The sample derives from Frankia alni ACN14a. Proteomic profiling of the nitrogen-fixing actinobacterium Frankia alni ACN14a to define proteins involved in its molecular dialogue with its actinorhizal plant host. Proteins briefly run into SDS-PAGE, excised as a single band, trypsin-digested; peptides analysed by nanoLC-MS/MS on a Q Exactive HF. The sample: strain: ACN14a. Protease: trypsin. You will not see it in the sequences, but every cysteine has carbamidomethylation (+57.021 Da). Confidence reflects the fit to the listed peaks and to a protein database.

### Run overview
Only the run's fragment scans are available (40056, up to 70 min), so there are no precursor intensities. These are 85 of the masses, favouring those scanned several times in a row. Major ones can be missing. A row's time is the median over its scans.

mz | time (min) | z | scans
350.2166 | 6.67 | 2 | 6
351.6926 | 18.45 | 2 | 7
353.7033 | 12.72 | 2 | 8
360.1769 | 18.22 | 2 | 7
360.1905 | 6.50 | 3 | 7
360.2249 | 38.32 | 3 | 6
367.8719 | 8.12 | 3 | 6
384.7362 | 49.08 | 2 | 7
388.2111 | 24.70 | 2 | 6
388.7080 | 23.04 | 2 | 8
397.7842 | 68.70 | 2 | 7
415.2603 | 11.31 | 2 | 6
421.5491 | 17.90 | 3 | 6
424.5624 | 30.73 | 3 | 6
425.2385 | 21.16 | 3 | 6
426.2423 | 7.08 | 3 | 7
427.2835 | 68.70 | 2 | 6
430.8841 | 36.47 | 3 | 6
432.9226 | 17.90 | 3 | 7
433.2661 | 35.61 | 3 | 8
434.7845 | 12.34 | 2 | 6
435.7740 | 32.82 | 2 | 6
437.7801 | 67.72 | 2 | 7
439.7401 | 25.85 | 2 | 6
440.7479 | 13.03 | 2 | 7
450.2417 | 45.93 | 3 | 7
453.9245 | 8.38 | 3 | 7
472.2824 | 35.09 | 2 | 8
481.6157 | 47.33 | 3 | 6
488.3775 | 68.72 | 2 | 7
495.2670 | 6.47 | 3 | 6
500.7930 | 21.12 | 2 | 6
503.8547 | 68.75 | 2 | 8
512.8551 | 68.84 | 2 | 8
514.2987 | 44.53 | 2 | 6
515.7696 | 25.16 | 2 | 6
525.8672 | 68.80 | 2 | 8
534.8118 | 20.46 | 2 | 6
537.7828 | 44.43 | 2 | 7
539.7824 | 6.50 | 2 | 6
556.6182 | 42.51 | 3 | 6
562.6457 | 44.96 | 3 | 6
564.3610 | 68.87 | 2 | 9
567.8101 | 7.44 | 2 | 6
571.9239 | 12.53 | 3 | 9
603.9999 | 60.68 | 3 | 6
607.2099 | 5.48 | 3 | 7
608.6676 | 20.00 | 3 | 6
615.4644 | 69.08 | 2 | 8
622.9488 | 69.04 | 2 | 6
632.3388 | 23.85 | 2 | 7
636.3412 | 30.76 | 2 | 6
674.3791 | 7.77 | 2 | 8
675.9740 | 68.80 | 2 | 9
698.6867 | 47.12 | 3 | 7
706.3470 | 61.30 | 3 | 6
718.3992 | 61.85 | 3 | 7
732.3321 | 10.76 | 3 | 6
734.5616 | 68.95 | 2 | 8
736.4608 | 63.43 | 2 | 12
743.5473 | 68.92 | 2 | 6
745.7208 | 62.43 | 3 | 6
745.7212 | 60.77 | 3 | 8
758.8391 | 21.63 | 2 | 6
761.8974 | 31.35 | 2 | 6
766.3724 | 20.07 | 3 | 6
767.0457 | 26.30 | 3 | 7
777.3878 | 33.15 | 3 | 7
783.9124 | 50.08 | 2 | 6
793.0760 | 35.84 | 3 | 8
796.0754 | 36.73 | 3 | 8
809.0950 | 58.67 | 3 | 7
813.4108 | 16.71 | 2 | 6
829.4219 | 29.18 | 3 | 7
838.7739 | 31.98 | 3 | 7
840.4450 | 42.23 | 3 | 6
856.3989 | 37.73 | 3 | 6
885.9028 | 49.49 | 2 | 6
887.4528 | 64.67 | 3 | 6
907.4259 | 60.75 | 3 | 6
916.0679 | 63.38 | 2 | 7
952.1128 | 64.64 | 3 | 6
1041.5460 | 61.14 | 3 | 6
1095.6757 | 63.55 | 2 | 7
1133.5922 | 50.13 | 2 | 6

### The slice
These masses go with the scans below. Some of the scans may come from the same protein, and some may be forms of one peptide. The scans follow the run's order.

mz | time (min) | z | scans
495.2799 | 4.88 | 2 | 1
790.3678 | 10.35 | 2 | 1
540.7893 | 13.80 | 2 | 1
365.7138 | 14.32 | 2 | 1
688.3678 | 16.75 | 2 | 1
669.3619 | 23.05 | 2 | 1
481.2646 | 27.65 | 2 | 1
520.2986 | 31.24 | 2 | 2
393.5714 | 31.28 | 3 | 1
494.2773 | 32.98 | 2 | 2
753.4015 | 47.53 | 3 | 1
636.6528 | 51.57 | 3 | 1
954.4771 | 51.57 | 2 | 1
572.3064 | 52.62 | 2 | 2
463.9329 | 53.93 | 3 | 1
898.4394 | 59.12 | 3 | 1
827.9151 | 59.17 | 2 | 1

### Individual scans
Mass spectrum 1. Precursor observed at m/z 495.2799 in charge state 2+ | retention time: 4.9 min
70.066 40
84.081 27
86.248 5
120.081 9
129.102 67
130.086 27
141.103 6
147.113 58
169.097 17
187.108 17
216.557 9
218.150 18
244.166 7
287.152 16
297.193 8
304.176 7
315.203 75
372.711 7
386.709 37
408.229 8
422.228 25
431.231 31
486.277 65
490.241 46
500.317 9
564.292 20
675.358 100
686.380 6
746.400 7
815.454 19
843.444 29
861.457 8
Labelled peaks: 147.113 (y1), 218.150 (y2), 315.203 (y3), 500.317 (y5), 686.380 (y7), 304.176 (b2), 490.241 (b4), 675.358 (b6), 386.709 (b7++), 843.444 (b8), 422.228 (b8++), 129.102 (y1-H2O), 130.086 (y1-NH3), 297.193 (y3-H2O), 287.152 (b2-NH3), 815.454 (a8), 486.277 (prec-H2O++), 141.103 (internal PA-CO), 169.097 (internal PA), 70.066 (imm P), 84.081 (imm K-NH3), 120.081 (imm F)
Suggested sequence: FRADGKPAK
Match probability: 0.99
From: Uncharacterized protein (FRAAL1618, Q0RQA3)

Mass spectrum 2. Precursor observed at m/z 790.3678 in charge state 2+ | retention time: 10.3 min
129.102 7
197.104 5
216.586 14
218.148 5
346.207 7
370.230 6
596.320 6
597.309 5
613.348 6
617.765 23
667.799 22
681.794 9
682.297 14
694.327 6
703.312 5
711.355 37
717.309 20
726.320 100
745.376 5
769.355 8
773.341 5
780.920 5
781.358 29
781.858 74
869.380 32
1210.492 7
Labelled peaks: 218.148 (y2), 346.207 (y4), 869.380 (y8), 1210.492 (y11), 370.230 (b3), 596.320 (b5), 711.355 (b6), 617.765 (b10++), 681.794 (b12++), 717.309 (b13++), 129.102 (y1-H2O), 197.104 (b2-NH3), 694.327 (b6-NH3), 781.358 (prec-H2O++), 781.858 (prec-NH3++), 682.297 (b12++ isotope)
Suggested sequence: GRRPEDACYEGAAK
Match probability: 0.90
From: RRF2 family protein (FRAAL5767, Q0RDR7)

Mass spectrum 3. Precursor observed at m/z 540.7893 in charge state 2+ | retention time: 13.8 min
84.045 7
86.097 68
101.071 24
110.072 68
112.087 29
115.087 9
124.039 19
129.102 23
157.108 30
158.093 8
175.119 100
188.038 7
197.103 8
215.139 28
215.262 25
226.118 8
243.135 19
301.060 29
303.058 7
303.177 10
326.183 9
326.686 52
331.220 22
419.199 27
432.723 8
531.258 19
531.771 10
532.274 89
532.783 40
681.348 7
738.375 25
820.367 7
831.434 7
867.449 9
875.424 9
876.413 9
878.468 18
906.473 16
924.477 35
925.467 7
Labelled peaks: 175.119 (y1), 303.177 (y3), 867.449 (y8), 924.477 (y9), 906.473 (b9), 157.108 (y1-H2O), 158.093 (y1-NH3), 197.103 (b2-NH3), 831.434 (b8-H2O), 878.468 (a9), 532.274 (prec-NH3++), 84.045 (imm E-H2O), 110.072 (imm H), 112.087 (imm R-NH3)
Suggested sequence: RGEHARAAGR
Match probability: 0.45
From: ATP/GTP-binding protein (FRAAL2347, Q0RN93), if the peptide is right

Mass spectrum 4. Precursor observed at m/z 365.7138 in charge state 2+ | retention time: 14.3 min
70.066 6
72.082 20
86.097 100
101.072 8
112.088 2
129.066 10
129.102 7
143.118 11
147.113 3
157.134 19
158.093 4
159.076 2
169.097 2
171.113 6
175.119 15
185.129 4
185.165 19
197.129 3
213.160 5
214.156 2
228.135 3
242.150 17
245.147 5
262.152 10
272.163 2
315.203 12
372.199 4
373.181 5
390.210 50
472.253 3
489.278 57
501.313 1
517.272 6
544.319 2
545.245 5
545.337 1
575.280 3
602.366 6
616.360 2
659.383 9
Labelled peaks: 175.119 (y1), 262.152 (y2), 390.210 (y3), 489.278 (y4), 602.366 (y5), 659.383 (y6), 129.066 (b2), 242.150 (b3), 158.093 (y1-NH3), 372.199 (y3-H2O), 373.181 (y3-NH3), 472.253 (y4-NH3), 101.072 (a2), 214.156 (a3), 143.118 (internal GL-CO), 171.113 (internal GL), 185.165 (internal LV-CO), 213.160 (internal LV), 228.135 (internal VQ), 72.082 (imm V), 86.097 (imm L/I), 112.088 (imm R-NH3)
Suggested sequence: AGLVQSR
Match probability: 0.99
From: RRF2 family protein (FRAAL5767, Q0RDR7)

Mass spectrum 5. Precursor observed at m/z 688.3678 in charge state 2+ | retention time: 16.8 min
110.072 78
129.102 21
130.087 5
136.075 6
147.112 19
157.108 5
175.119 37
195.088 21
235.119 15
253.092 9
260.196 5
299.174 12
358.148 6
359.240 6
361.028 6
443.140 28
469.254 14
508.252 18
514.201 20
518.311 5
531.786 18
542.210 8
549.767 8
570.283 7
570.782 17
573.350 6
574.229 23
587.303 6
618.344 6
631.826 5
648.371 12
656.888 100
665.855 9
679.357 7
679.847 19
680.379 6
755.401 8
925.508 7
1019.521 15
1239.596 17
Labelled peaks: 147.112 (y1), 260.196 (y2), 618.344 (y6), 755.401 (y7), 925.508 (y9), 531.786 (y10++), 631.826 (y12++), 508.252 (b5), 129.102 (y1-H2O), 130.087 (y1-NH3), 587.303 (y11-H2O++), 549.767 (b11-H2O++), 679.357 (prec-H2O++), 110.072 (imm H)
Suggested sequence: LAEHGLHGEATIK
Match probability: 0.99
From: Uncharacterized protein (FRAAL1618, Q0RQA3)

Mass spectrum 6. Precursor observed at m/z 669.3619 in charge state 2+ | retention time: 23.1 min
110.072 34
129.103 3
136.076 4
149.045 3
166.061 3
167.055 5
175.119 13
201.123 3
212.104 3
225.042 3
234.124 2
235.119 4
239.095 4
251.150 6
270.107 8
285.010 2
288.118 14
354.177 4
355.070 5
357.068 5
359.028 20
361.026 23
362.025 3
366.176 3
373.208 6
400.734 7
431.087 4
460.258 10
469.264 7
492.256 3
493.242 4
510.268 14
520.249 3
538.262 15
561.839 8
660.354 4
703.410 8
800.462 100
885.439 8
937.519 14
Labelled peaks: 175.119 (y1), 703.410 (y7), 800.462 (y8), 400.734 (y8++), 937.519 (y9), 469.264 (y9++), 288.118 (b3), 538.262 (b5), 460.258 (y9-H2O++), 270.107 (b3-H2O), 520.249 (b5-H2O), 510.268 (a5), 660.354 (prec-H2O++), 201.123 (internal TV), 235.119 (internal HP), 251.150 (internal IH), 366.176 (internal DIH), 373.208 (internal ATVT), 110.072 (imm H)
Suggested sequence: ATDIHPGATVTVR
Match probability: 0.90
From: Uncharacterized protein (FRAAL1618, Q0RQA3)

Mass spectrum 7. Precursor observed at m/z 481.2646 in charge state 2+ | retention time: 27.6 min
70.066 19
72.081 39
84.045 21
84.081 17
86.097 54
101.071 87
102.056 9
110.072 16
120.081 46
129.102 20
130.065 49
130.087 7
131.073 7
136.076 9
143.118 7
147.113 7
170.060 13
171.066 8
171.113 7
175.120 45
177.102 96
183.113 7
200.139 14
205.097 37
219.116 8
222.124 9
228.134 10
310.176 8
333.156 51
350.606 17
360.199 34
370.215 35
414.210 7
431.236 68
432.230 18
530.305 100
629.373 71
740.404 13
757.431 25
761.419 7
Labelled peaks: 175.120 (y1), 360.199 (y3), 431.236 (y4), 530.305 (y5), 629.373 (y6), 757.431 (y7), 205.097 (b2), 333.156 (b3), 740.404 (y7-NH3), 414.210 (b4-H2O), 177.102 (a2), 143.118 (internal VA-CO), 171.113 (internal VA), 200.139 (internal QV-CO), 228.134 (internal QV), 72.081 (imm V), 84.045 (imm Q-NH3), 101.071 (imm Q), 120.081 (imm F)
Suggested sequence: GFQVVAGQR
Match probability: 0.99
From: Uncharacterized protein (FRAAL1618, Q0RQA3)

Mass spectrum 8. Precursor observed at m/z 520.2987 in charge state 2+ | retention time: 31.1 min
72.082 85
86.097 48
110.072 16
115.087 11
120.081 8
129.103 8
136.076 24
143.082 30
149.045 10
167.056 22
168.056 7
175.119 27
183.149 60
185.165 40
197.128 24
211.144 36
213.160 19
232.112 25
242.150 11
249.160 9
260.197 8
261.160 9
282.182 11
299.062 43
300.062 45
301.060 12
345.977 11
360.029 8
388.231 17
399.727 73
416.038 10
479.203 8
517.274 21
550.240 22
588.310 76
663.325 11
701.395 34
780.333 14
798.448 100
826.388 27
Labelled peaks: 175.119 (y1), 388.231 (y4), 517.274 (y5), 588.310 (y6), 701.395 (y7), 798.448 (y8), 399.727 (y8++), 143.082 (b2), 242.150 (b3), 115.087 (a2), 183.149 (internal PL-CO), 197.128 (internal VP), 211.144 (internal PL), 282.182 (internal PLA), 72.082 (imm V), 86.097 (imm L/I)
Suggested sequence: AAVPLAEAAAR
Match probability: 0.99
From: Proline--tRNA ligase (proS, Q0RBM4)

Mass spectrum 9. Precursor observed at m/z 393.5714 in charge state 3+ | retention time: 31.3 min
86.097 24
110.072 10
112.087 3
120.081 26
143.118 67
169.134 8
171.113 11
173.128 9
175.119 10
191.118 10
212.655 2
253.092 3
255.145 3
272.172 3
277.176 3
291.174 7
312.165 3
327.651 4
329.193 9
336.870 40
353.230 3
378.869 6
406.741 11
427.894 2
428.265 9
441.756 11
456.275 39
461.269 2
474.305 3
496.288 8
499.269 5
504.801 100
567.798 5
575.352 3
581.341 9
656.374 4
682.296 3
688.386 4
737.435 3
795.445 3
Labelled peaks: 175.119 (y1), 272.172 (y2), 329.193 (y3), 428.265 (y4), 656.374 (y6), 406.741 (y7++), 456.275 (y8++), 504.801 (y9++), 336.870 (y9+++), 171.113 (b2), 255.145 (y2-NH3), 312.165 (y3-NH3), 795.445 (y7-NH3), 496.288 (y9-NH3++), 143.118 (a2), 353.230 (internal PVR), 581.341 (internal PVRVE), 86.097 (imm L/I), 112.087 (imm R-NH3)
Suggested sequence: GIPVRVEVGPR
Match probability: 0.99
From: Proline--tRNA ligase (proS, Q0RBM4)

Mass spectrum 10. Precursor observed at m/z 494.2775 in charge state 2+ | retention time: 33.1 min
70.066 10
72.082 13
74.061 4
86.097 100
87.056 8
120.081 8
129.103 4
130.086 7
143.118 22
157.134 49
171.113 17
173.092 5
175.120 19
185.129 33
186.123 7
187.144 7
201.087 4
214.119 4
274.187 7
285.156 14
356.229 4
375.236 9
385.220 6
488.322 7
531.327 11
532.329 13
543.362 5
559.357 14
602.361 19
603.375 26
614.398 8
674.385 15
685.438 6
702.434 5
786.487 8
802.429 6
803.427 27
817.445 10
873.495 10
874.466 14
Labelled peaks: 175.120 (y1), 274.187 (y2), 375.236 (y3), 488.322 (y4), 559.357 (y5), 674.385 (y6), 803.427 (y7), 874.466 (y8), 185.129 (b2), 157.134 (a2), 173.092 (internal AE-CO), 201.087 (internal AE), 72.082 (imm V), 74.061 (imm T), 86.097 (imm L/I)
Suggested sequence: LAEDALTVR
Match probability: 0.99
From: Proline--tRNA ligase (proS, Q0RBM4)

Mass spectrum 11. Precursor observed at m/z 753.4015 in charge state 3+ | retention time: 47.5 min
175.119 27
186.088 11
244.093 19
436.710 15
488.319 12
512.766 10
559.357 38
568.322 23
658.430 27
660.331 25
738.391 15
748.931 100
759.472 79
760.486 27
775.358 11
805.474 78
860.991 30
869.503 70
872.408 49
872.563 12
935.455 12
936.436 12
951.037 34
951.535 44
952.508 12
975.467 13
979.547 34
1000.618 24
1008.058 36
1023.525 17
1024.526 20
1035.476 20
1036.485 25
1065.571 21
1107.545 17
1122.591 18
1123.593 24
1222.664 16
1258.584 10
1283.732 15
Labelled peaks: 175.119 (y1), 488.319 (y4), 559.357 (y5), 658.430 (y6), 759.472 (y7), 872.563 (y8), 1000.618 (y9), 1283.732 (y12), 748.931 (y14++), 805.474 (y15++), 869.503 (y16++), 951.037 (y17++), 979.547 (y18++), 1008.058 (y19++), 1065.571 (y20++), 244.093 (b3), 975.467 (b10), 1258.584 (b13), 860.991 (y16-NH3++), 951.535 (y17++ isotope)
Suggested sequence: GADGGYQLGRPADQITVATVIR
Match probability: 0.99
From: RRF2 family protein (FRAAL5767, Q0RDR7)
Probable second peptide in the scan: NADLGRLPDAVVYPDGEEAVR, charge 3, m/z 752.71; its peaks: 186.088 (b2), 660.331 (y6), 775.358 (y7), 872.408 (y8), 1023.525 (b10), 1035.476 (y9), 1122.591 (b11)

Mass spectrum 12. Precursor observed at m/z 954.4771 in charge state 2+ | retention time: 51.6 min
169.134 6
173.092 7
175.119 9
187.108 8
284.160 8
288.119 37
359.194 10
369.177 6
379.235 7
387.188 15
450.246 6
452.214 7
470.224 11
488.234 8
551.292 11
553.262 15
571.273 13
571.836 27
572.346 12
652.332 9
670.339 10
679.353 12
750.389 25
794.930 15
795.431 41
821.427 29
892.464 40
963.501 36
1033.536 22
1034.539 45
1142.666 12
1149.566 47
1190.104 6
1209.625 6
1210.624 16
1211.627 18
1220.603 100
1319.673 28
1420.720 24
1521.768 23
Labelled peaks: 175.119 (y1), 450.246 (y4), 551.292 (y5), 679.353 (y6), 750.389 (y7), 821.427 (y8), 892.464 (y9), 963.501 (y10), 1034.539 (y11), 1149.566 (y12), 1220.603 (y13), 1319.673 (y14), 1420.720 (y15), 1521.768 (y16), 173.092 (b2), 288.119 (b3), 387.188 (b4), 488.234 (b5), 369.177 (b4-H2O), 470.224 (b5-H2O), 571.273 (b6-H2O), 670.339 (b7-H2O), 359.194 (a4)
Suggested sequence: TADVTTVADAAAAAQTGFAR
Match probability: 0.99
From: Proline--tRNA ligase (proS, Q0RBM4)

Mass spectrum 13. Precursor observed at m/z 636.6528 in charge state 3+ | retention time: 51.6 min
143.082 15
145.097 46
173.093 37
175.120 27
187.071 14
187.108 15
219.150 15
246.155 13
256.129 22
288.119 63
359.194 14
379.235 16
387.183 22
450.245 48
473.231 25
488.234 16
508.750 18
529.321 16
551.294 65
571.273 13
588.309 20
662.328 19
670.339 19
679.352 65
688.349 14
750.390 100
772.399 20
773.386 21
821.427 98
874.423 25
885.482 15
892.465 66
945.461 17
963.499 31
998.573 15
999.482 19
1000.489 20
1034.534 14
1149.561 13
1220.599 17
The same neutral mass as scan 12, at another charge and at about the same time. The peaks in common include that scan's y6, y7, y8, y9, y10, y11, y12 and y13.
Labelled peaks: 175.120 (y1), 246.155 (y2), 450.245 (y4), 551.294 (y5), 679.352 (y6), 750.390 (y7), 821.427 (y8), 892.465 (y9), 963.499 (y10), 1034.534 (y11), 1149.561 (y12), 1220.599 (y13), 173.093 (b2), 288.119 (b3), 387.183 (b4), 488.234 (b5), 688.349 (b7), 874.423 (b9), 945.461 (b10), 662.328 (y6-NH3), 571.273 (b6-H2O), 670.339 (b7-H2O), 145.097 (a2), 359.194 (a4), 143.082 (internal AA), 187.071 (internal AD)
Suggested sequence: TADVTTVADAAAAAQTGFAR
Match probability: 0.99
From: Proline--tRNA ligase (proS, Q0RBM4)

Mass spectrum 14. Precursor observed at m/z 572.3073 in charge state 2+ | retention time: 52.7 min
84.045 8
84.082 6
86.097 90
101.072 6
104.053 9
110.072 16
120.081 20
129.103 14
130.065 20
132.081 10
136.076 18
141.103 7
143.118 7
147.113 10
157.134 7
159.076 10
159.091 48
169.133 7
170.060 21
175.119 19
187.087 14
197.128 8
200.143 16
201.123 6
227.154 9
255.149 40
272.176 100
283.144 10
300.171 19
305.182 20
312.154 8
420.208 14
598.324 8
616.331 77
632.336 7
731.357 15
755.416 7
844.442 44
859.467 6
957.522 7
Labelled peaks: 147.113 (y1), 305.182 (y3), 420.208 (y4), 616.331 (y6), 731.357 (y7), 844.442 (y8), 957.522 (y9), 300.171 (b2), 129.103 (y1-H2O), 598.324 (y6-H2O), 272.176 (a2), 159.076 (internal GT), 169.133 (internal PV-CO), 197.128 (internal PV), 312.154 (internal DPV), 84.082 (imm K-NH3), 86.097 (imm L/I), 159.091 (imm W)
Suggested sequence: WILDPVDGTK
Match probability: 0.99
From: Histidinol-phosphatase (FRAAL6017, Q0RD32)

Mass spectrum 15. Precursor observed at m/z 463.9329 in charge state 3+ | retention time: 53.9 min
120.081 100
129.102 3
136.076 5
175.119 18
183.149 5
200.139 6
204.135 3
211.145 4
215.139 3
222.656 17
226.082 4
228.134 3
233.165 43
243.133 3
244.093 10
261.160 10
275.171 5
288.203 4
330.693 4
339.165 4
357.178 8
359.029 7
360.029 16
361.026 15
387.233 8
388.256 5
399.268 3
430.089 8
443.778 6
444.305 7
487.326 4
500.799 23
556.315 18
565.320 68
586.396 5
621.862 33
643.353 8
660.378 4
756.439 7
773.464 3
Labelled peaks: 175.119 (y1), 444.305 (y3), 222.656 (y3++), 660.378 (y5), 330.693 (y5++), 773.464 (y6), 387.233 (y6++), 443.778 (y7++), 500.799 (y8++), 565.320 (y9++), 621.862 (y10++), 261.160 (b2), 643.353 (y5-NH3), 756.439 (y6-NH3), 556.315 (y9-H2O++), 233.165 (a2), 200.139 (internal NI-CO), 215.139 (internal LT), 226.082 (internal EN-H2O), 228.134 (internal NI), 243.133 (internal LE), 244.093 (internal EN), 339.165 (internal LEN-H2O), 357.178 (internal LEN), 120.081 (imm F)
Suggested sequence: FLENILTDLRR
Match probability: 0.99
From: RRF2 family protein (FRAAL5767, Q0RDR7)

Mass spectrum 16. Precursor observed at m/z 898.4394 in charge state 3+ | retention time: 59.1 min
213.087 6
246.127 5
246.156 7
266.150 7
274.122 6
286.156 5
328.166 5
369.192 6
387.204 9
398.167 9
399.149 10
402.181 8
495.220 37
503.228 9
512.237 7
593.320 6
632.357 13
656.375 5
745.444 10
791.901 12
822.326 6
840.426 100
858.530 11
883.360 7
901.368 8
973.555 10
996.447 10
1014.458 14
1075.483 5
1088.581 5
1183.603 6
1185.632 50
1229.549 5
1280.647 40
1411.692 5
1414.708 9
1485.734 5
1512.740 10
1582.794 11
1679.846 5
Labelled peaks: 246.156 (y2), 632.357 (y5), 745.444 (y6), 858.530 (y7), 973.555 (y8), 1088.581 (y9), 1185.632 (y10), 593.320 (y10++), 1414.708 (y13), 1485.734 (y14), 1582.794 (y15), 791.901 (y15++), 1679.846 (y16), 840.426 (y16++), 274.122 (b2), 402.181 (b3), 503.228 (b4), 901.368 (b8), 1014.458 (b9), 883.360 (b8-H2O), 996.447 (b9-H2O), 246.127 (a2), 213.087 (internal PD), 266.150 (internal PPA), 387.204 (internal LIC), 398.167 (internal PAGGD), 399.149 (internal PDGE), 495.220 (internal PPAGGD), 512.237 (internal PDGEI)
Suggested sequence: CLQTPDGEIPPAGGDPDDLICLIAR
Match probability: 0.99
From: Proline--tRNA ligase (proS, Q0RBM4)

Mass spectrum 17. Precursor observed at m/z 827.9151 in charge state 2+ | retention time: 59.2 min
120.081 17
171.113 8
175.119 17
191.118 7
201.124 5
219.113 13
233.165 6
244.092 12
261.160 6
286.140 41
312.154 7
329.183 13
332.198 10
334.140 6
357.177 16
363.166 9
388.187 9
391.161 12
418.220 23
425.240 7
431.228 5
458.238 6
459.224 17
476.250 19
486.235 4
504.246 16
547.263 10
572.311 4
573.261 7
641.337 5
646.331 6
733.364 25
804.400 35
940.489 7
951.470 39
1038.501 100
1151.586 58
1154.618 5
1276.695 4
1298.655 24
Labelled peaks: 175.119 (y1), 418.220 (y3), 547.263 (y4), 646.331 (y5), 733.364 (y6), 804.400 (y7), 951.470 (y8), 1038.501 (y9), 1151.586 (y10), 1298.655 (y11), 171.113 (b2), 286.140 (b3), 357.177 (b4), 504.246 (b5), 486.235 (b5-H2O), 329.183 (a4), 476.250 (a5), 191.118 (internal AF-CO), 201.124 (internal LS), 219.113 (internal AF), 233.165 (internal FL-CO), 244.092 (internal GDA), 261.160 (internal FL), 332.198 (internal AFL), 334.140 (internal DAF), 391.161 (internal GDAF), 120.081 (imm F)
Suggested sequence: LGDAFLSFASVEGWR
Match probability: 0.99
From: Histidinol-phosphatase (FRAAL6017, Q0RD32)

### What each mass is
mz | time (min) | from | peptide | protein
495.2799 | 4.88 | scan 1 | FRADGKPAK | Uncharacterized protein (Q0RQA3)
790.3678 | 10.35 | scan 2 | GRRPEDACYEGAAK | RRF2 family protein (Q0RDR7)
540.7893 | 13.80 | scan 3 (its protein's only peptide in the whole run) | RGEHARAAGR (only a guess) | ATP/GTP-binding protein (Q0RN93), if the peptide is right (rests on one peptide)
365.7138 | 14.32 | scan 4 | AGLVQSR | RRF2 family protein (Q0RDR7)
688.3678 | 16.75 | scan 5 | LAEHGLHGEATIK | Uncharacterized protein (Q0RQA3)
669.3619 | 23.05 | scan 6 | ATDIHPGATVTVR | Uncharacterized protein (Q0RQA3)
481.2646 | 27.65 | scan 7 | GFQVVAGQR | Uncharacterized protein (Q0RQA3)
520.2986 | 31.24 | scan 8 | AAVPLAEAAAR | proS
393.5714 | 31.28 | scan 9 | GIPVRVEVGPR | proS
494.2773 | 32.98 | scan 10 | LAEDALTVR | proS
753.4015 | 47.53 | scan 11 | GADGGYQLGRPADQITVATVIR | RRF2 family protein (Q0RDR7)
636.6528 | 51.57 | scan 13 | TADVTTVADAAAAAQTGFAR | proS
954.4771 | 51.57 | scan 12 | TADVTTVADAAAAAQTGFAR | proS
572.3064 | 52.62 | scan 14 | WILDPVDGTK | Histidinol-phosphatase (Q0RD32)
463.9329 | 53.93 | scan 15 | FLENILTDLRR | RRF2 family protein (Q0RDR7)
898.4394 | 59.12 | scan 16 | CLQTPDGEIPPAGGDPDDLICLIAR | proS
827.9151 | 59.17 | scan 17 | LGDAFLSFASVEGWR | Histidinol-phosphatase (Q0RD32)

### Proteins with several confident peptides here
- Scans 1, 5, 6 and 7: 4 peptides of Uncharacterized protein (FRAAL1618, Q0RQA3). These scans cover residues 66-78, 82-90 and 121-142 of its 160 residues.
- Scans 2, 4, 11 and 15: 4 peptides of RRF2 family protein (FRAAL5767, Q0RDR7). These scans cover residues 24-41, 43-64 and 75-88 of its 135 residues.
- Scans 8, 9, 10, 12, 13 and 16: 5 peptides of Proline--tRNA ligase (proS, Q0RBM4). These scans cover residues 338-348, 366-376, 400-419 and 433-466 of its 468 residues.
- Scans 14 and 17: 2 peptides of Histidinol-phosphatase (FRAAL6017, Q0RD32). These scans cover residues 92-101 and 164-178 of its 271 residues.